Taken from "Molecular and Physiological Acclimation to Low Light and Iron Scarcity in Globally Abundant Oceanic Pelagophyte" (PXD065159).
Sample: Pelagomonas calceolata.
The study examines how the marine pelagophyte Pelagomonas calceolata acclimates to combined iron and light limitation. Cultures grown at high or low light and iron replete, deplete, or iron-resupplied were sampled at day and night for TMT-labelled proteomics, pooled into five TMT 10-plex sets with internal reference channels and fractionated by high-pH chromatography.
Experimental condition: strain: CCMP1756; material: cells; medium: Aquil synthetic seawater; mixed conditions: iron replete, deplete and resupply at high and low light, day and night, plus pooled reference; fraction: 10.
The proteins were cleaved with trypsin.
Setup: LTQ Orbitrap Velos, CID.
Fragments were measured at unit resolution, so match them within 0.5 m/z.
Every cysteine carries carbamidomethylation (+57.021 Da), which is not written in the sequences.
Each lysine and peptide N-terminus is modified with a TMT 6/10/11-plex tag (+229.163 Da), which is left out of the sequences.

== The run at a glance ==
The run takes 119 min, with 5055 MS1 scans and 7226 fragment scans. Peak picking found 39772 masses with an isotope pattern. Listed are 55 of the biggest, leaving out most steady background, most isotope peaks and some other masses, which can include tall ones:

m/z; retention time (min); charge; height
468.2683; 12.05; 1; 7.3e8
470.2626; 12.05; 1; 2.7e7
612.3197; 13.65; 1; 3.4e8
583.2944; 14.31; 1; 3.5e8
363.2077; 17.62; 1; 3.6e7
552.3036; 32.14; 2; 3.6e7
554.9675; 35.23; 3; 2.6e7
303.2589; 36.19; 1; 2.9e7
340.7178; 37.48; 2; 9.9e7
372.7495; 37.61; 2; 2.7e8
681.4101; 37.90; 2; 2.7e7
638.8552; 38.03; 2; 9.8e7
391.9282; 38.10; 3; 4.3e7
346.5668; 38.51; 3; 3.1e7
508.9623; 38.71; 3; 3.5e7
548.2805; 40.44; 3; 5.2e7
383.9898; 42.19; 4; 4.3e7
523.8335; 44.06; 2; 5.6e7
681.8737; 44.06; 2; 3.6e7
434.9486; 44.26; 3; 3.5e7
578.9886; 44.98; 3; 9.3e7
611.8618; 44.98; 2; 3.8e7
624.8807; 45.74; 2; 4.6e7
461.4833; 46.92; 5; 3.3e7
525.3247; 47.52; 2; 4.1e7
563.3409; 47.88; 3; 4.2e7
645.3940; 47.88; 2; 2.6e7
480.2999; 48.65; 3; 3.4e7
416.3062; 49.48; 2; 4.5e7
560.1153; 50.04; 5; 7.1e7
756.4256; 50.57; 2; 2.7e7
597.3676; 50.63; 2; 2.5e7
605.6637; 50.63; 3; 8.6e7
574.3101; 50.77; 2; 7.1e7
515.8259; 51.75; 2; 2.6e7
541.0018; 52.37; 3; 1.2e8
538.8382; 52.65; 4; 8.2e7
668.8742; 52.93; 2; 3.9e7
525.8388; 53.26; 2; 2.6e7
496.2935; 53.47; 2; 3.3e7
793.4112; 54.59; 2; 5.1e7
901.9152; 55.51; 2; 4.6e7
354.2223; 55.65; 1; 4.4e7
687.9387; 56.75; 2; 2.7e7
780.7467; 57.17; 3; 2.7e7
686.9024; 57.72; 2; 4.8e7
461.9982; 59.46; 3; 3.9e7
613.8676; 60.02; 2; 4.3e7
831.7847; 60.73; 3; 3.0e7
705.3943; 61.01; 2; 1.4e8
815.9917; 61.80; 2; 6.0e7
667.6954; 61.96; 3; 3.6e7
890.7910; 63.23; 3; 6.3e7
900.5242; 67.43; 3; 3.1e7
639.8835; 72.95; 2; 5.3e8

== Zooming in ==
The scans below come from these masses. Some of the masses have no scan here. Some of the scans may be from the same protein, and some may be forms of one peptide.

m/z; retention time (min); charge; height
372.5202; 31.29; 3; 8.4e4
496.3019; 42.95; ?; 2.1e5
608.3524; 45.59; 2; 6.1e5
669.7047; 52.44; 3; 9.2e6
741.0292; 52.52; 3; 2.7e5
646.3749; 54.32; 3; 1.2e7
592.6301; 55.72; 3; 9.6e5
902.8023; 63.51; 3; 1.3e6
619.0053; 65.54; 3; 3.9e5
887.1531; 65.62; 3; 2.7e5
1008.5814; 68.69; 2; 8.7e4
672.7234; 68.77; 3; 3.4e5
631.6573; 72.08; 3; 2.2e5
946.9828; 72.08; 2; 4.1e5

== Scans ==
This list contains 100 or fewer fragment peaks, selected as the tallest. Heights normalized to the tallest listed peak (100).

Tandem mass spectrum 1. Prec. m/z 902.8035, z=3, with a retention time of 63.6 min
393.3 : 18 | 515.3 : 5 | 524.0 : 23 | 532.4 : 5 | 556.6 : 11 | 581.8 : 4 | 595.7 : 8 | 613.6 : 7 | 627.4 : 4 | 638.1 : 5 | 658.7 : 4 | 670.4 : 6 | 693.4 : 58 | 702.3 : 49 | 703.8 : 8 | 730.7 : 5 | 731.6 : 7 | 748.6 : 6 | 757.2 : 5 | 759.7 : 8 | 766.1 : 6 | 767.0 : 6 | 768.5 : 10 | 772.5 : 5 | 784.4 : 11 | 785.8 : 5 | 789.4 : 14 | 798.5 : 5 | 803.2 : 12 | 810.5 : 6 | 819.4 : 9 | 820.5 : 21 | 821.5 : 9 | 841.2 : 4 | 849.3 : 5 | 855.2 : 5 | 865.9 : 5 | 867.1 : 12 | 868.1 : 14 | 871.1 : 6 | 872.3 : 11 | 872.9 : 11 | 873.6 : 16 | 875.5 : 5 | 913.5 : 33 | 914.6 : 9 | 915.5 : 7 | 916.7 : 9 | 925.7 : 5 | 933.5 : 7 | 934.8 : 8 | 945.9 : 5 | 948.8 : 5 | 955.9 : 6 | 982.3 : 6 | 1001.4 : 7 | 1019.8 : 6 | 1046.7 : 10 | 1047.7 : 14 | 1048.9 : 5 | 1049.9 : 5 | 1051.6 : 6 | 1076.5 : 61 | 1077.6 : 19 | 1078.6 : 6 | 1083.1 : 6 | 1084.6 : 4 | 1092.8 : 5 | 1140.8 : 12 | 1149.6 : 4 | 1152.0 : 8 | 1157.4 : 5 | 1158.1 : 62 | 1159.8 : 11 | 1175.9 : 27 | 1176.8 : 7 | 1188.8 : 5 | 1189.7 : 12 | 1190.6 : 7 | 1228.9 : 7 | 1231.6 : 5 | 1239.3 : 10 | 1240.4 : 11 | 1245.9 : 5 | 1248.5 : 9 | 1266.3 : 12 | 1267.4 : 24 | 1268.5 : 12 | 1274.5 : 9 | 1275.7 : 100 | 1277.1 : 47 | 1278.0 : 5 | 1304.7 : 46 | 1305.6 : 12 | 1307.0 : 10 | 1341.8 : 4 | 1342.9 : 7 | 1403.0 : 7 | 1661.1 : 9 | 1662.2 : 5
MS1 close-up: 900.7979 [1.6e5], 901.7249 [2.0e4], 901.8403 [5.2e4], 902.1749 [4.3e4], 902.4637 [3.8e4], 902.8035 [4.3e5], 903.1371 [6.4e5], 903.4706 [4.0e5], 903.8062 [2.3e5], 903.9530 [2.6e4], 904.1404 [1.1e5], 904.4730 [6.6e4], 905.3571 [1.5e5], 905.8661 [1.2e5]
Peak assignments: 532.4 -> y2 +KR, 820.5 -> y4 +CQ, 1046.7 -> y6 +LL, 524.0 -> y6++, 1175.9 -> y7 +E, 1403.0 -> y9 +QV, 702.3 -> y9++, 759.7 -> y10++ +D, 1047.7 -> y15++, 393.3 -> b1 +Y, 670.4 -> b4 +YGG, 784.4 -> b5 +N, 913.5 -> b6 +E, 1189.7 -> b8 +YI, 1304.7 -> b9 +D, 916.7 -> y5-NH3, 1076.5 -> y16++ or b7, 821.5 -> y4 iso1, 914.6 -> b6 iso1, 1176.8 -> y7 iso1, 1190.6 -> b8 iso1, 1305.6 -> b9 iso1
Top hit: YYGGNEYIDQVELLCQKR 0.99
From: Serine hydroxymethyltransferase (PECAL_2P26340, A0A8J2WI69)

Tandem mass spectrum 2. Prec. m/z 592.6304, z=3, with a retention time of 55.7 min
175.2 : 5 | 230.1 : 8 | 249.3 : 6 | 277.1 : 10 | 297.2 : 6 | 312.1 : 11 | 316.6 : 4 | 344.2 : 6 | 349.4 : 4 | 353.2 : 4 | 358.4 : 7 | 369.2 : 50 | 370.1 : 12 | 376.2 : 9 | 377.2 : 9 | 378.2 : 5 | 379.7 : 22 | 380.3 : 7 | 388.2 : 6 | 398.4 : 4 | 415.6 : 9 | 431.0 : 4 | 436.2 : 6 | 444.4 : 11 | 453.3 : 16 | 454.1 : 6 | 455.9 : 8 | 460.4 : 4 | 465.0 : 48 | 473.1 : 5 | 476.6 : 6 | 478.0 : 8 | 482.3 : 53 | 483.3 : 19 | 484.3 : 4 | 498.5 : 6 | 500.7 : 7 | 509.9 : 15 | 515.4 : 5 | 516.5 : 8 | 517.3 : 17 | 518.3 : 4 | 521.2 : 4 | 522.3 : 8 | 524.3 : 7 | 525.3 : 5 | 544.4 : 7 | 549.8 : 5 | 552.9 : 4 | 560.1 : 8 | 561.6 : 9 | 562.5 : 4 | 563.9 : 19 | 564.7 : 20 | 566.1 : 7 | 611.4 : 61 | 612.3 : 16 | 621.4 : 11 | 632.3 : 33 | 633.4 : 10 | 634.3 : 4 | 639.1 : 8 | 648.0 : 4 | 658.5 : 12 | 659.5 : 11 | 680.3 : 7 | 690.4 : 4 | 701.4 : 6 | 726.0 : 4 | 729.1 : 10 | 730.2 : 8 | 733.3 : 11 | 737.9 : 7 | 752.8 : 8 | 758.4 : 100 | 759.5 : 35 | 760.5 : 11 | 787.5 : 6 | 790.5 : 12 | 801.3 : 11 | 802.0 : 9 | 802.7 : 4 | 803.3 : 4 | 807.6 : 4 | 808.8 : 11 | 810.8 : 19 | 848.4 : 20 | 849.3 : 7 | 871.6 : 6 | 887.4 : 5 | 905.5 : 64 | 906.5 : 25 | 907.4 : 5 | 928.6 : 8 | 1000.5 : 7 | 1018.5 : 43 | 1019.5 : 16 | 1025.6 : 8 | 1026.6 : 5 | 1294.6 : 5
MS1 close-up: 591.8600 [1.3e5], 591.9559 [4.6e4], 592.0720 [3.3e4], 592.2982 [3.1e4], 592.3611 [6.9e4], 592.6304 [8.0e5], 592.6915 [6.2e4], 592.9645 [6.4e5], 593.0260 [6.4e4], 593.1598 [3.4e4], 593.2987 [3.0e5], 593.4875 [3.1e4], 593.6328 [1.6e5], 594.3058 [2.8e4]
Peak assignments: 175.2 -> y1 +R, 312.1 -> y2 +H, 369.2 -> y3 +G, 482.3 -> y4 +L, 611.4 -> y5 +E, 758.4 -> y6 +F, 379.7 -> y6++, 871.6 -> y7 +L, 436.2 -> y7++, 928.6 -> y8 +G, 465.0 -> y8++, 522.3 -> y9++ +D, 388.2 -> b2 +SA, 517.3 -> b3 +E, 632.3 -> b4 +D, 733.3 -> b5 +T, 848.4 -> b6 +D, 905.5 -> b7 +G, 453.3 -> b7++, 1018.5 -> b8 +L, 509.9 -> b8++, 1294.6 -> b10 +FE, 648.0 -> b10++, 801.3 -> b13++ +LGH, 563.9 -> y10-H2O++, 621.4 -> y11-H2O++, 887.4 -> b7-H2O, 444.4 -> b7-H2O++, 1000.5 -> b8-H2O, 370.1 -> y3 iso1, 483.3 -> y4 iso1, 518.3 -> b3 iso1, 612.3 -> y5 iso1, 633.4 -> b4 iso1, 759.5 -> y6 iso1, 849.3 -> b6 iso1, 906.5 -> b7 iso1, 1019.5 -> b8 iso1
Top hit: SAEDTDGLFELGHR 0.99
From: Intraflagellar transport protein 172 homolog (PECAL_2P19090, A0A8J2SIY0)

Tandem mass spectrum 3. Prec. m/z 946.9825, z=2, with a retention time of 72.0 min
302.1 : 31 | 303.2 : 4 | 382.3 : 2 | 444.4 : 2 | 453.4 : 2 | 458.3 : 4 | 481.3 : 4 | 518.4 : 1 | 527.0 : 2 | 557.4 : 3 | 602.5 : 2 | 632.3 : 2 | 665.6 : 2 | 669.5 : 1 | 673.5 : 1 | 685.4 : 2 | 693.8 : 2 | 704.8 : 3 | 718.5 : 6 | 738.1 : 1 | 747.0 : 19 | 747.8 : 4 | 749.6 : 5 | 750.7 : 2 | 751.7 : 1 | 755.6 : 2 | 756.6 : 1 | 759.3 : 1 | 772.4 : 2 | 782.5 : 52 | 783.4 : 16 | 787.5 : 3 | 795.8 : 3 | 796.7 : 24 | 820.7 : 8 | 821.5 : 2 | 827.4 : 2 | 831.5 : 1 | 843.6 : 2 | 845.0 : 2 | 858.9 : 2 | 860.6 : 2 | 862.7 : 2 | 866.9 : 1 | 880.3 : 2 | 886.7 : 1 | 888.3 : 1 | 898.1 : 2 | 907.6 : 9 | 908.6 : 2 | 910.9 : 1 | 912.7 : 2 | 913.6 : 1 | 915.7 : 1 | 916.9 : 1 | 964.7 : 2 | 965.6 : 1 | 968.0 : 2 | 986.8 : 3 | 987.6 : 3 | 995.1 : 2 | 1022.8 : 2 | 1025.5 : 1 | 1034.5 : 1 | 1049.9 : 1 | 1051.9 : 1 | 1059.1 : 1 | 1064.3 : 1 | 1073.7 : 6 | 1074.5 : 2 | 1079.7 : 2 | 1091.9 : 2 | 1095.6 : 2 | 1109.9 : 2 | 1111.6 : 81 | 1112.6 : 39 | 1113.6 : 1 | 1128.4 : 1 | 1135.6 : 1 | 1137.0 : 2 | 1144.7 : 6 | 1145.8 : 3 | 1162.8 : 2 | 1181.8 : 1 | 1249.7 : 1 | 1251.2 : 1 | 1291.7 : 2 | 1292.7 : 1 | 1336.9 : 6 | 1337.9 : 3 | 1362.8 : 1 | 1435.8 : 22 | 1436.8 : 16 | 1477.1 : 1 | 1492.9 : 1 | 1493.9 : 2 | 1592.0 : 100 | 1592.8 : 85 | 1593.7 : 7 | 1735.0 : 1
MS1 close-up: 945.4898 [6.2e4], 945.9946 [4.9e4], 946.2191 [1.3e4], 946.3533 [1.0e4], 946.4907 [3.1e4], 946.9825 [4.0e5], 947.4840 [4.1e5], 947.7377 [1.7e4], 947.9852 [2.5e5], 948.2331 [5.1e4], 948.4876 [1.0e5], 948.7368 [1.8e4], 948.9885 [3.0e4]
Peak assignments: 302.1 -> y3 +PDA, 458.3 -> y5 +GV, 557.4 -> y6 +V, 782.5 -> y8 +PQ, 986.8 -> y10 +GF, 1073.7 -> y11 +S, 1144.7 -> y12 +A, 1291.7 -> y13 +F, 444.4 -> b2 +DV, 602.5 -> b4 +SA, 749.6 -> b5 +F, 820.7 -> b6 +A, 907.6 -> b7 +S, 964.7 -> b8 +G, 1111.6 -> b9 +F, 1336.9 -> b11 +PQ, 1435.8 -> b12 +V, 1592.0 -> b14 +GV, 750.7 -> b5 iso1, 783.4 -> y8 iso1, 821.5 -> b6 iso1, 908.6 -> b7 iso1, 965.6 -> b8 iso1, 1112.6 -> b9 iso1, 1145.8 -> y12 iso1, 1292.7 -> y13 iso1, 1337.9 -> b11 iso1, 1436.8 -> b12 iso1
Top hit: DVSAFASGFPQVGVPDA 0.99
From: Serine hydroxymethyltransferase (PECAL_2P26340, A0A8J2WI69)

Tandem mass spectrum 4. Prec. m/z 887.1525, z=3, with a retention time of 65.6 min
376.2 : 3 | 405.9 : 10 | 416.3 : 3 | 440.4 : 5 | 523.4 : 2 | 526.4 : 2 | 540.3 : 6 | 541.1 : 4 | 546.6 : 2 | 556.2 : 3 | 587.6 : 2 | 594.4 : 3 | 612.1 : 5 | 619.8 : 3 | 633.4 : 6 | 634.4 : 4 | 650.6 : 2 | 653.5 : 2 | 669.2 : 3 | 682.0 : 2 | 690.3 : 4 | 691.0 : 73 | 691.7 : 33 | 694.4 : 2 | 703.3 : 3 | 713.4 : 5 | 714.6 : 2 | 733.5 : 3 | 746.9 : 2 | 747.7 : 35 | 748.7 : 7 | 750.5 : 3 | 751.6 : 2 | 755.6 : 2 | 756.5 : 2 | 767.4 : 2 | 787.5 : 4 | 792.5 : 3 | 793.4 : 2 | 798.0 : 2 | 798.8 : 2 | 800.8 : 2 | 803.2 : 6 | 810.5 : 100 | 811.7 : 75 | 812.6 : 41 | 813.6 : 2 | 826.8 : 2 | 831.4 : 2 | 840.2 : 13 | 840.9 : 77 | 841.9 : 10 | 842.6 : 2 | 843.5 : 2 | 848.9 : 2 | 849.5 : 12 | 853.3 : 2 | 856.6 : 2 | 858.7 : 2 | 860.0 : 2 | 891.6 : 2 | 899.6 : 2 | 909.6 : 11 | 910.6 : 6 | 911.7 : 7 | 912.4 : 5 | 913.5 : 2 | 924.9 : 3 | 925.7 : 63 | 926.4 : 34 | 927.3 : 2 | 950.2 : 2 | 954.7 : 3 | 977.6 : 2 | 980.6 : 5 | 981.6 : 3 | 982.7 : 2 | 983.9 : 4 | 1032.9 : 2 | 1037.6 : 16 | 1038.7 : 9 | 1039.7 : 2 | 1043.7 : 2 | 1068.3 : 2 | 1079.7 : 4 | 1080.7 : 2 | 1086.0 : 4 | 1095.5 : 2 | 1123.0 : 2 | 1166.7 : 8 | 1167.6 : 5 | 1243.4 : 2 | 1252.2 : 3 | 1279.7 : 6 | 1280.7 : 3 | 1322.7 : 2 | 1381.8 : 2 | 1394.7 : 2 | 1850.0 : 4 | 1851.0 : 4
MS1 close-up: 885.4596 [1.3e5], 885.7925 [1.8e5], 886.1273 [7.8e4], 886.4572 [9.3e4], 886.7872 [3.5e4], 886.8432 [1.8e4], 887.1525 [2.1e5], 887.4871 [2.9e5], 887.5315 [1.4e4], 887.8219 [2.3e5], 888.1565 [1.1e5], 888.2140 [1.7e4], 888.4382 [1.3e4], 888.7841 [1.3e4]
Peak assignments: 416.3 -> y4, 713.4 -> y7 +PAE, 810.5 -> y8 +P, 405.9 -> y8++, 909.6 -> y9 +V, 980.6 -> y10 +A, 1037.6 -> y11 +G, 1166.7 -> y12 +E, 1279.7 -> y13 +I, 1394.7 -> y14 +D, 750.5 -> b2 +KY, 440.4 -> b3++ +E, 1079.7 -> b5 +SI, 633.4 -> b6++ +W, 691.0 -> b7++ +D, 747.7 -> b8++ +I, 840.9 -> b10++ +EG, 1850.0 -> b12 +AV, 925.7 -> b12++, 1243.4 -> b19++, 792.5 -> y8-H2O, 733.5 -> b2-NH3, 714.6 -> y7 iso1, 793.4 -> y8-H2O iso1, 910.6 -> y9 iso1, 981.6 -> y10 iso1, 1038.7 -> y11 iso1, 1080.7 -> b5 iso1, 1167.6 -> y12 iso1, 1280.7 -> y13 iso1, 1851.0 -> b12 iso1
Top hit: KYESIWDIEGAVPPAEGALR 0.99
From: Uncharacterized protein (PECAL_1P13870, A0A8J2S4H0)

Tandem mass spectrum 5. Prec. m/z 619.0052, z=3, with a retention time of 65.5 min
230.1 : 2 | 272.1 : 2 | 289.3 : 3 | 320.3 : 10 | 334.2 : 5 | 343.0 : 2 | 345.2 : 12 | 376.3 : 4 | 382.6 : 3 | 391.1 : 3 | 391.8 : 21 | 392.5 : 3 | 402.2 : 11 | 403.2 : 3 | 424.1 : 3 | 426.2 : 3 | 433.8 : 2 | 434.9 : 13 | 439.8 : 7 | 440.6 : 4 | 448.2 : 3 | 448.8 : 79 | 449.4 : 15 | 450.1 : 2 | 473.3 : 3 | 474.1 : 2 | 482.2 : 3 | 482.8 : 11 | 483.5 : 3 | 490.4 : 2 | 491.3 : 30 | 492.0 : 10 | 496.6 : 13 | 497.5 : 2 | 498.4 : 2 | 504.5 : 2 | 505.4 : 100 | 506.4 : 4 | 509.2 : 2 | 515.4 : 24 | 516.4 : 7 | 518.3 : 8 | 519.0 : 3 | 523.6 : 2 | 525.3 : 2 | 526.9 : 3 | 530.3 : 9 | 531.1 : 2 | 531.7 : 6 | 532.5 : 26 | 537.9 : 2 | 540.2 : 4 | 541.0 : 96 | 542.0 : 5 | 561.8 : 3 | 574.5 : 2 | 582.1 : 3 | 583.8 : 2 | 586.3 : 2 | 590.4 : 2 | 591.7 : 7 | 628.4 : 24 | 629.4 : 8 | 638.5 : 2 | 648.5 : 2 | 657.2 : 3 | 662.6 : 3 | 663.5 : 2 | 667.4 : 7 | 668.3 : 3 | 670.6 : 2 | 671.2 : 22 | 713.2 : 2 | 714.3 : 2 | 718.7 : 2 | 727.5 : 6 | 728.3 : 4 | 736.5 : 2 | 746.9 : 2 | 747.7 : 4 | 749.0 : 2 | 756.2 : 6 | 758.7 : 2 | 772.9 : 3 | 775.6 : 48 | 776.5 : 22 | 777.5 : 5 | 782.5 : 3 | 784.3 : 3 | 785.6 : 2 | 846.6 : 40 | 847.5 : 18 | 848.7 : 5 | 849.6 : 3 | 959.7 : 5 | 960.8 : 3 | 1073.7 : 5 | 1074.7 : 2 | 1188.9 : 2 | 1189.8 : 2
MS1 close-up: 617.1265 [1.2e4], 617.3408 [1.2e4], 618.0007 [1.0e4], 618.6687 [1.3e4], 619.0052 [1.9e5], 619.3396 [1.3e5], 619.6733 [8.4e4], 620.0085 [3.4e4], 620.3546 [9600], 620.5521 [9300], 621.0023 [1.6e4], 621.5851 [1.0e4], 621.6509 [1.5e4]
Peak assignments: 289.3 -> y2 +NR, 402.2 -> y3 +L, 515.4 -> y4 +L, 628.4 -> y5 +L, 775.6 -> y6 +F, 846.6 -> y7 +A, 959.7 -> y8 +L, 1073.7 -> y9 +N, 345.2 -> b1 +D, 473.3 -> b2 +Q, 530.3 -> b3 +G, 667.4 -> b4 +H, 782.5 -> b5 +D, 391.8 -> b5++, 448.8 -> b6++ +N, 505.4 -> b7++ +L, 541.0 -> b8++ +A, 671.2 -> b10++ +FL, 727.5 -> b11++ +L, 496.6 -> b7-H2O++, 403.2 -> y3 iso1, 516.4 -> y4 iso1, 531.1 -> b3 iso1, 629.4 -> y5 iso1, 668.3 -> b4 iso1, 776.5 -> y6 iso1, 847.5 -> y7 iso1, 960.8 -> y8 iso1, 1074.7 -> y9 iso1
Top hit: DQGHDNLAFLLLNR 0.99
From: Intraflagellar transport protein 172 homolog (PECAL_2P19090, A0A8J2SIY0)

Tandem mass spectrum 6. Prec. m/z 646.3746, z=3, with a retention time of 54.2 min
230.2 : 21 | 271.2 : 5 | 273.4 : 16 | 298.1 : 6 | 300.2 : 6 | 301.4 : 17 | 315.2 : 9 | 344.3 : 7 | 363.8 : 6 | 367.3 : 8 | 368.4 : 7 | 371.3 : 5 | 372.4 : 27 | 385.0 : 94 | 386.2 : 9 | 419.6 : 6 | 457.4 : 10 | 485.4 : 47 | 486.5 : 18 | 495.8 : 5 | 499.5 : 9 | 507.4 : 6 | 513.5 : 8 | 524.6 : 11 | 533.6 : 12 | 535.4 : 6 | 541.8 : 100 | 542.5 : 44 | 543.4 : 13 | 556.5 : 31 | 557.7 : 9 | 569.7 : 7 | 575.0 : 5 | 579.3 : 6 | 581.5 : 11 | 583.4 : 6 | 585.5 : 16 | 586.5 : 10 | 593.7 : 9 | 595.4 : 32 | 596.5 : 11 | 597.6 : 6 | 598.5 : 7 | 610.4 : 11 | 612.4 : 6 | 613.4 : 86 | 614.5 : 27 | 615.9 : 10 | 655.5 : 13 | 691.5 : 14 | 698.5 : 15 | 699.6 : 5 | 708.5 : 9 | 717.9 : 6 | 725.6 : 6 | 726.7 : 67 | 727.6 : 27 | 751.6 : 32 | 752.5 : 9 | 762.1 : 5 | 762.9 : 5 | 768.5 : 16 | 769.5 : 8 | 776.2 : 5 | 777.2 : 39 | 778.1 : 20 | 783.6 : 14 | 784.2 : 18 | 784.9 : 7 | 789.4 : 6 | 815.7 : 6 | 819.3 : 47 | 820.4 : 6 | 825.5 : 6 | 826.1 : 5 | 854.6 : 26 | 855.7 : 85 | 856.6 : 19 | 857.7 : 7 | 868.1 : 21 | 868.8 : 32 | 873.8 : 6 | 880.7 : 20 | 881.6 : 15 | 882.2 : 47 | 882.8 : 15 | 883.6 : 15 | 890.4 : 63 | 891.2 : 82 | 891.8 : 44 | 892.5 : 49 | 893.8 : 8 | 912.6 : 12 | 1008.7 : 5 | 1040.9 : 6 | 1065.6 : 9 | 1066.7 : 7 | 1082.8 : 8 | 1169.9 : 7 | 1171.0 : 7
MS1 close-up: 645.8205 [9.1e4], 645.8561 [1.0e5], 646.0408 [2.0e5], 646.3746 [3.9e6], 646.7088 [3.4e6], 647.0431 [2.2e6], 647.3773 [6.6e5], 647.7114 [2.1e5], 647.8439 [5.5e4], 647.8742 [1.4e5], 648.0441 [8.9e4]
Peak assignments: 598.5 -> y5, 655.5 -> y6 +G, 768.5 -> y7 +L, 513.5 -> y9++ +QE, 1082.8 -> y10 +G, 541.8 -> y10++, 691.5 -> y13++ +GLE, 783.6 -> y15++ +IA, 819.3 -> y16++ +A, 301.4 -> b1 +A, 372.4 -> b2 +A, 556.5 -> b4 +IA, 613.4 -> b5 +G, 726.7 -> b6 +L, 855.7 -> b7 +E, 912.6 -> b8 +G, 1040.9 -> b9 +Q, 1169.9 -> b10 +E, 777.2 -> b14++, 825.5 -> b15++ +P, 882.2 -> b16++ +L, 367.3 -> y3-H2O, 581.5 -> y5-NH3, 595.4 -> b5-H2O, 708.5 -> b6-H2O, 273.4 -> a1, 344.3 -> a2, 385.0 -> y7++ or y3, 485.4 -> b3 or y14+++, 585.5 -> b10++ or a5, 596.5 -> b5-H2O iso1, 614.5 -> b5 iso1, 727.6 -> b6 iso1, 769.5 -> y7 iso1, 856.6 -> b7 iso1
Top hit: AAIAGLEGQELGGRPLR 0.99
From: RRM domain-containing protein (PCAL00307_LOCUS176, A0A6S8QG90)

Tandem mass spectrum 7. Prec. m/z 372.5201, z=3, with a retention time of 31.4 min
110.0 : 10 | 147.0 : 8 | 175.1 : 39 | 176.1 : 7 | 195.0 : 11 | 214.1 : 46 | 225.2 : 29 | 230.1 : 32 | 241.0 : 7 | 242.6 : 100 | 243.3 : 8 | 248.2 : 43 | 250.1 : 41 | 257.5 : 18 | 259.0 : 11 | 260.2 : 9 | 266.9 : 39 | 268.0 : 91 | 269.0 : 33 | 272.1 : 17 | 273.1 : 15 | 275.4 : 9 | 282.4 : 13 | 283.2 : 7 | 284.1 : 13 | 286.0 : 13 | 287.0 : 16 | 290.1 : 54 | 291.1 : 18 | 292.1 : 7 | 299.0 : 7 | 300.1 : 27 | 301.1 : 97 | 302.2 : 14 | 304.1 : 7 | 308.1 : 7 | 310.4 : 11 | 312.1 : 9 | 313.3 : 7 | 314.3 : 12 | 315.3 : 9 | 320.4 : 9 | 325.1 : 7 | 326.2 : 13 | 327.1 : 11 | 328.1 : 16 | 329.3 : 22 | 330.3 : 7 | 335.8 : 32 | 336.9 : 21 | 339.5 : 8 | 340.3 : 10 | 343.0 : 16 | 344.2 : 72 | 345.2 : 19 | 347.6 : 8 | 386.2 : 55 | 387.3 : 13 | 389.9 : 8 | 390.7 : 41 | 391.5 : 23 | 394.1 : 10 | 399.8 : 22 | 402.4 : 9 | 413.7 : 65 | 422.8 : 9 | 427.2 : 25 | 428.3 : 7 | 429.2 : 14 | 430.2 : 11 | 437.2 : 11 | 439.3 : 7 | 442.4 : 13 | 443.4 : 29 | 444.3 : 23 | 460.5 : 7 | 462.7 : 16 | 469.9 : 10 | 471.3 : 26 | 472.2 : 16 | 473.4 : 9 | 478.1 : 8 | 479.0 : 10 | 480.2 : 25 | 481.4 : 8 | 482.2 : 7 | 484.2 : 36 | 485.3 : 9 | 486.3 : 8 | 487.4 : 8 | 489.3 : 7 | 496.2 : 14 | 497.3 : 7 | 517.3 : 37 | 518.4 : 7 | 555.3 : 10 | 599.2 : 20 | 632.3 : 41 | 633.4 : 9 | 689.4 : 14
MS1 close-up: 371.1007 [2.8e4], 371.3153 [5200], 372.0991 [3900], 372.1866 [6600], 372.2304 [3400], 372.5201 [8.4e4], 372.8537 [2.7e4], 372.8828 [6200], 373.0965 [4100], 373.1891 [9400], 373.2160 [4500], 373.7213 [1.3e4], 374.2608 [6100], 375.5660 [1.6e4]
Peak assignments: 175.1 -> y1 +R, 290.1 -> y2 +D, 427.2 -> y3 +H, 214.1 -> y3++, 484.2 -> y4 +G, 242.6 -> y4++, 599.2 -> y5 +D, 300.1 -> y5++, 394.1 -> y7++ +GM, 329.3 -> b1 +V, 386.2 -> b2 +G, 517.3 -> b3 +M, 632.3 -> b4 +D, 689.4 -> b5 +G, 413.7 -> b6++ +H, 471.3 -> b7++ +D, 272.1 -> y2-H2O, 301.1 -> a1, 489.3 -> a3, 110.0 -> immonium H, 387.3 -> b2 iso1, 428.3 -> y3 iso1, 485.3 -> y4 iso1, 518.4 -> b3 iso1, 633.4 -> b4 iso1
Top hit: VGMDGHDR 0.99
From: B12-binding domain-containing protein (PECAL_5P24850, A0A8J2SUS7)

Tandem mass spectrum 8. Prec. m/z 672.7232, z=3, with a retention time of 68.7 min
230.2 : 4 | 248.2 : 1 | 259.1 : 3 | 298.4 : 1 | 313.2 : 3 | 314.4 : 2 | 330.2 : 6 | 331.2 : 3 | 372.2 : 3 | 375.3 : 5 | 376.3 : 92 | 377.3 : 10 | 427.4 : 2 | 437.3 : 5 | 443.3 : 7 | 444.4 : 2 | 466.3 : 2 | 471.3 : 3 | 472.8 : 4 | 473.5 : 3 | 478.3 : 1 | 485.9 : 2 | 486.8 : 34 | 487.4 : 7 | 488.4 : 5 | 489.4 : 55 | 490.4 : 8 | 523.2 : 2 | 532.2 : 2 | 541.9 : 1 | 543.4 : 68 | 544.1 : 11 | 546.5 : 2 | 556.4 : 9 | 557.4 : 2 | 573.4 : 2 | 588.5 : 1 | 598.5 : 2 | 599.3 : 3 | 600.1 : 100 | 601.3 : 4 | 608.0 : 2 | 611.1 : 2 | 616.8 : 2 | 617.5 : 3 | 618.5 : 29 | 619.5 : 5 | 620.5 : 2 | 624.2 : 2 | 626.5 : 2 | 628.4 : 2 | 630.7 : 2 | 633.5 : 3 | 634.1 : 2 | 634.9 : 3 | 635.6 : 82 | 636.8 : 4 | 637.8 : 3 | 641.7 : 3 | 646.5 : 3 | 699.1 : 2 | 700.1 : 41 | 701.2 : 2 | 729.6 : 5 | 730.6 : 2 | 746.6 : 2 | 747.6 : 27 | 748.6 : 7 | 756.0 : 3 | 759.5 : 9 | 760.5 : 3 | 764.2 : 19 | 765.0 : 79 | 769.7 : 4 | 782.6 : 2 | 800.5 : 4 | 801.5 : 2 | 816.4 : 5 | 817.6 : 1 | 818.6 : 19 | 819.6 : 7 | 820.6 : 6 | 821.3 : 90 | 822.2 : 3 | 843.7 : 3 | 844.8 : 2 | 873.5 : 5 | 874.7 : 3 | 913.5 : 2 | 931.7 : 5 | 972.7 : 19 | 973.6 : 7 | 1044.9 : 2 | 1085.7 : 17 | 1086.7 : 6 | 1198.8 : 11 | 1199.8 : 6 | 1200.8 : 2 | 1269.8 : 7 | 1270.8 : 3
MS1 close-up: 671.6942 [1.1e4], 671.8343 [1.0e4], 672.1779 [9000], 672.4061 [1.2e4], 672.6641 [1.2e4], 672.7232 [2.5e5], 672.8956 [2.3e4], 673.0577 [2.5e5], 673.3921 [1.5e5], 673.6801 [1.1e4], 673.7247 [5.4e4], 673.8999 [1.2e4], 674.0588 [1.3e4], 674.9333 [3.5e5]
Peak assignments: 376.3 -> y1 +K, 489.4 -> y2 +L, 618.5 -> y3 +E, 747.6 -> y4 +E, 818.6 -> y5 +A, 931.7 -> y6 +L, 466.3 -> y6++, 523.2 -> y7++ +L, 646.5 -> b4, 759.5 -> b5 +I, 816.4 -> b6 +G, 873.5 -> b7 +G, 437.3 -> b7++, 972.7 -> b8 +V, 486.8 -> b8++, 1085.7 -> b9 +L, 543.4 -> b9++, 1198.8 -> b10 +L, 600.1 -> b10++, 1269.8 -> b11 +A, 635.6 -> b11++, 700.1 -> b12++ +E, 821.3 -> b14++ +EL, 729.6 -> y4-H2O, 628.4 -> b4-H2O, 377.3 -> y1 iso1, 490.4 -> y2 iso1, 619.5 -> y3 iso1, 730.6 -> y4-H2O iso1, 748.6 -> y4 iso1, 760.5 -> b5 iso1, 819.6 -> y5 iso1, 973.6 -> b8 iso1, 1086.7 -> b9 iso1, 1199.8 -> b10 iso1, 1270.8 -> b11 iso1
Top hit: AACNIGGVLLAEELK 0.99
From: Uncharacterized protein (PECAL_1P13870, A0A8J2S4H0)

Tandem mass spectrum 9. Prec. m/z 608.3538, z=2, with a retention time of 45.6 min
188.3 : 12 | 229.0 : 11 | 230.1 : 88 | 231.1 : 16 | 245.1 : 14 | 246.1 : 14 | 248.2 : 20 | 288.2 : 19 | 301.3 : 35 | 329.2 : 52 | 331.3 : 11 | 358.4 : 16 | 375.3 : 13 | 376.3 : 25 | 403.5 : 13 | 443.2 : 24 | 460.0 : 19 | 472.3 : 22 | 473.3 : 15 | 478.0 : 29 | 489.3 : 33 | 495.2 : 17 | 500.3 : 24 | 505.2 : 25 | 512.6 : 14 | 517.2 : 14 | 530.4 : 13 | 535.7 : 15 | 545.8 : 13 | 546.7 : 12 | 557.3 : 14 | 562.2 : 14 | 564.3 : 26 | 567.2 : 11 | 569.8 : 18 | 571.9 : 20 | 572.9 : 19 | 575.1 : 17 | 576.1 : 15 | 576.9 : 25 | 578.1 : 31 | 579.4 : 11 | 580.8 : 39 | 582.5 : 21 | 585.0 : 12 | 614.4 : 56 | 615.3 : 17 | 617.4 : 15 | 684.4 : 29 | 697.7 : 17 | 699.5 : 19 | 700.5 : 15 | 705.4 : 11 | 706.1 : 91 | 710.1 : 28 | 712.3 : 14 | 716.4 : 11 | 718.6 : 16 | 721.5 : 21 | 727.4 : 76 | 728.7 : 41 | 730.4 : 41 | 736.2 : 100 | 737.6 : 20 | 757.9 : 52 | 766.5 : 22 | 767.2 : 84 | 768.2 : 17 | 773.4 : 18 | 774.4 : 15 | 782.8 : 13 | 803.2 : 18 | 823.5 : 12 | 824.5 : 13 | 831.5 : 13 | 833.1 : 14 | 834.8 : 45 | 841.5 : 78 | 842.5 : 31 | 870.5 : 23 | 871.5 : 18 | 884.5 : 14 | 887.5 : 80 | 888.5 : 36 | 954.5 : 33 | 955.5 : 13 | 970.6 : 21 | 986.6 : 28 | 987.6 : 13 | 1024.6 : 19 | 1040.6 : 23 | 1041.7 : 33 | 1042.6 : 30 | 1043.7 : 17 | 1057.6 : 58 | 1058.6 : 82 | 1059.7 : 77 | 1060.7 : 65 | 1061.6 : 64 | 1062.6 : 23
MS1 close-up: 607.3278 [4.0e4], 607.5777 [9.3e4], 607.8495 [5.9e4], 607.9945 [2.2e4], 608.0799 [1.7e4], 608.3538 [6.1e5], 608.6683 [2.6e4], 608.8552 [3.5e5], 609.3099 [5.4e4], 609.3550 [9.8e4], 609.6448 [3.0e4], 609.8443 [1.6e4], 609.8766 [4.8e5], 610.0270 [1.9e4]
Peak assignments: 375.3 -> y3 +LSR, 489.3 -> y4 +N, 716.4 -> y6 +NL, 773.4 -> y7 +G, 887.5 -> y8 +N, 329.2 -> b1 +V, 443.2 -> b2 +N, 500.3 -> b3 +G, 614.4 -> b4 +N, 727.4 -> b5 +L, 841.5 -> b6 +N, 954.5 -> b7 +L, 1041.7 -> b8 +S, 870.5 -> y8-NH3, 823.5 -> b6-H2O, 824.5 -> b6-NH3, 301.3 -> a1, 245.1 -> y2-NH3 or y4++, 472.3 -> a3 or y4-NH3, 615.3 -> b4 iso1, 842.5 -> b6 iso1, 888.5 -> y8 iso1, 955.5 -> b7 iso1
Top hit: VNGNLNLSR 0.99
From: PPM-type phosphatase domain-containing protein (PCAL00307_LOCUS18024, A0A7S4A3R2)

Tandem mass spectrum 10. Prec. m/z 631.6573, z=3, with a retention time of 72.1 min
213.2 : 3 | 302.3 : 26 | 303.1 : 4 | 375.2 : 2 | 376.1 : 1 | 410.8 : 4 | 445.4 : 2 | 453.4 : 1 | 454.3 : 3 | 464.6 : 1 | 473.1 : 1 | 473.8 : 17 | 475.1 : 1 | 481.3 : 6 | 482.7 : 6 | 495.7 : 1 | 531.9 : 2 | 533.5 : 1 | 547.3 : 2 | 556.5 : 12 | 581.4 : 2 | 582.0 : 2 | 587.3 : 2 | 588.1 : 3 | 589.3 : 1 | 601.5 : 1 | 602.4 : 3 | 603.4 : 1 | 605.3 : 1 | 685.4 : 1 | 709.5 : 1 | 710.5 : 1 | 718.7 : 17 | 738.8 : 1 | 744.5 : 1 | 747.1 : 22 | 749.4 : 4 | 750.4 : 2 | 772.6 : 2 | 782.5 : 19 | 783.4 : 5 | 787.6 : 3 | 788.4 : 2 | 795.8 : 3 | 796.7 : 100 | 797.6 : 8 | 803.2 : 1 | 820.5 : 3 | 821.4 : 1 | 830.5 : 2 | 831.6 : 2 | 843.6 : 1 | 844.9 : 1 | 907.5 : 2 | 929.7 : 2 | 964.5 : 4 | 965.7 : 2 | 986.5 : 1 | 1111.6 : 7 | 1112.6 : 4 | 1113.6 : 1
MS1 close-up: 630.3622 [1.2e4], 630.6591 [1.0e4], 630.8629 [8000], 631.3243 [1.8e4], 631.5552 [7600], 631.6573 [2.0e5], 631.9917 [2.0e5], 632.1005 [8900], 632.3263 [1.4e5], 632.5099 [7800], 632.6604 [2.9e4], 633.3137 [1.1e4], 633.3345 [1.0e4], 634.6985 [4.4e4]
The same neutral mass as scan 3, in a different charge state and at about the same time. The peaks in common include scan 3's b4, b5, b6, b8, b9, y3 and y8.
Peak assignments: 302.3 -> y3 +PDA, 782.5 -> y8, 602.4 -> b4, 749.4 -> b5 +F, 820.5 -> b6 +A, 410.8 -> b6++, 454.3 -> b7++ +S, 964.5 -> b8 +G, 482.7 -> b8++, 1111.6 -> b9 +F, 556.5 -> b9++, 718.7 -> b12++ +PQV, 747.1 -> b13++ +G, 796.7 -> b14++ +V, 473.8 -> b8-H2O++, 787.6 -> b14-H2O++, 603.4 -> b4 iso1, 750.4 -> b5 iso1, 783.4 -> y8 iso1, 821.4 -> b6 iso1, 965.7 -> b8 iso1, 1112.6 -> b9 iso1
Top hit: DVSAFASGFPQVGVPDA 0.99
From: Serine hydroxymethyltransferase (PECAL_2P26340, A0A8J2WI69)

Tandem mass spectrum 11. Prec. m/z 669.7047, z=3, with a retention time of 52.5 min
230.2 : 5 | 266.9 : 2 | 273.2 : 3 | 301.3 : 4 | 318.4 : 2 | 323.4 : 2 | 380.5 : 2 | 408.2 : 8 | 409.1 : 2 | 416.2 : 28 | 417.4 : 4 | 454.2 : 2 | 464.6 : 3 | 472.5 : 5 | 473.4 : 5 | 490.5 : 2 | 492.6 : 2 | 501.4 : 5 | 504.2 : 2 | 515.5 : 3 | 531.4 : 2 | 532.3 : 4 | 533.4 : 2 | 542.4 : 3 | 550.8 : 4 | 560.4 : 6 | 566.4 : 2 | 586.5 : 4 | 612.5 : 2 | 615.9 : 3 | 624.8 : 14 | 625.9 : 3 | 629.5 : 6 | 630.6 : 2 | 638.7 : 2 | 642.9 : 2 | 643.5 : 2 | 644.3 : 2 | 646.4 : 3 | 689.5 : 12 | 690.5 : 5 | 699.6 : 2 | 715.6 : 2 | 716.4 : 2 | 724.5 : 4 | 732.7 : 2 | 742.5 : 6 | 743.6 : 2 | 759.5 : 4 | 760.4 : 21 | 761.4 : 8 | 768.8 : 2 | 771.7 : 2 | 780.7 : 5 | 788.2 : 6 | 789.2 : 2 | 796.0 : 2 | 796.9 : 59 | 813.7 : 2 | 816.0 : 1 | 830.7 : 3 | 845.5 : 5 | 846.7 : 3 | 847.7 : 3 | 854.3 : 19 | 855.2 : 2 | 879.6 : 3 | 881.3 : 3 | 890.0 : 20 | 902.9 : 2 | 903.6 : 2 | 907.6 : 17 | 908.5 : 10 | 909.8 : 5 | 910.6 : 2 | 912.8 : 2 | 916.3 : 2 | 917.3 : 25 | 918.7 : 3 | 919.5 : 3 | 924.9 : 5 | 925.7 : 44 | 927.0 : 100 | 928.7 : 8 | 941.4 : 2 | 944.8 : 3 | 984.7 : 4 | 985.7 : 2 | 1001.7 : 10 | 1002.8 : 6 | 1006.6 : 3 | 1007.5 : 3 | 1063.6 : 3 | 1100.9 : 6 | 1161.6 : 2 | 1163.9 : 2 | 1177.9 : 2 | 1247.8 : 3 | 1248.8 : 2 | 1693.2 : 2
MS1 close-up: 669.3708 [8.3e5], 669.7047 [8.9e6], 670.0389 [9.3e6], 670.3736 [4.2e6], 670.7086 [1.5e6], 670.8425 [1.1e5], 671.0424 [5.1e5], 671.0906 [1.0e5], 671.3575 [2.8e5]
Peak assignments: 646.4 -> y3 +NKR, 380.5 -> y4++ +L, 830.7 -> y5 +A, 944.8 -> y6 +N, 1001.7 -> y7 +G, 501.4 -> y7++, 1100.9 -> y8 +V, 1247.8 -> y9 +F, 724.5 -> y11++ +EA, 796.9 -> y13++ +GS, 854.3 -> y14++ +D, 301.3 -> b1 +A, 560.4 -> b4 +DGS, 689.5 -> b5 +E, 760.4 -> b6 +A, 907.6 -> b7 +F, 1006.6 -> b8 +V, 1063.6 -> b9 +G, 917.3 -> b14++, 515.5 -> y2-NH3, 629.5 -> y3-NH3, 813.7 -> y5-NH3, 984.7 -> y7-NH3, 273.2 -> a1, 416.2 -> b2 or y5++, 624.8 -> y9++ or b11++, 630.6 -> y3-NH3 iso1, 690.5 -> b5 iso1, 761.4 -> b6 iso1, 908.5 -> b7 iso1, 985.7 -> y7-NH3 iso1, 1002.8 -> y7 iso1, 1007.5 -> b8 iso1
Top hit: ADGSEAFVGNALNKR 0.99
From: Serine hydroxymethyltransferase (PECAL_2P26340, A0A8J2WI69)

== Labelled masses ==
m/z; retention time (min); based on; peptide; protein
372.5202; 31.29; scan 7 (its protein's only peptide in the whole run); VGMDGHDR; B12-binding domain-containing protein (A0A8J2SUS7) (rests on one peptide)
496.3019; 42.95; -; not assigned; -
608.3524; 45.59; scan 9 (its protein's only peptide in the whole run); VNGNLNLSR; PPM-type phosphatase domain-containing protein (A0A7S4A3R2) (rests on one peptide)
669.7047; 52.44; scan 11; ADGSEAFVGNALNKR; Serine hydroxymethyltransferase (A0A8J2WI69)
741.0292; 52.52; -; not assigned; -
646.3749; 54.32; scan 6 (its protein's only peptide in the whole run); AAIAGLEGQELGGRPLR; RRM domain-containing protein (A0A6S8QG90) (rests on one peptide)
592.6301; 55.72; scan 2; SAEDTDGLFELGHR; Intraflagellar transport protein 172 homolog (A0A8J2SIY0)
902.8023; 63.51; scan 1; YYGGNEYIDQVELLCQKR; Serine hydroxymethyltransferase (A0A8J2WI69)
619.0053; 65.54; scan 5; DQGHDNLAFLLLNR; Intraflagellar transport protein 172 homolog (A0A8J2SIY0)
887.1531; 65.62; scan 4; KYESIWDIEGAVPPAEGALR; Uncharacterized protein (A0A8J2S4H0)
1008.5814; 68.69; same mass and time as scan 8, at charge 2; AACNIGGVLLAEELK; Uncharacterized protein (A0A8J2S4H0)
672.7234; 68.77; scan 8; AACNIGGVLLAEELK; Uncharacterized protein (A0A8J2S4H0)
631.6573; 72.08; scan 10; DVSAFASGFPQVGVPDA; Serine hydroxymethyltransferase (A0A8J2WI69)
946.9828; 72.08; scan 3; DVSAFASGFPQVGVPDA; Serine hydroxymethyltransferase (A0A8J2WI69)

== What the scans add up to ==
- Scans 1, 3, 10 and 11: 3 peptides of Serine hydroxymethyltransferase (PECAL_2P26340, A0A8J2WI69). These scans cover residues 29-43, 100-117 and 477-493 of its 493 residues.
- Scans 2 and 5: 2 peptides of Intraflagellar transport protein 172 homolog (PECAL_2P19090, A0A8J2SIY0). These scans cover residues 1428-1441 and 1621-1634 of its 1767 residues.
- Scans 4 and 8: 2 peptides of Uncharacterized protein (PECAL_1P13870, A0A8J2S4H0). These scans cover residues 302-316 and 337-356 of its 383 residues.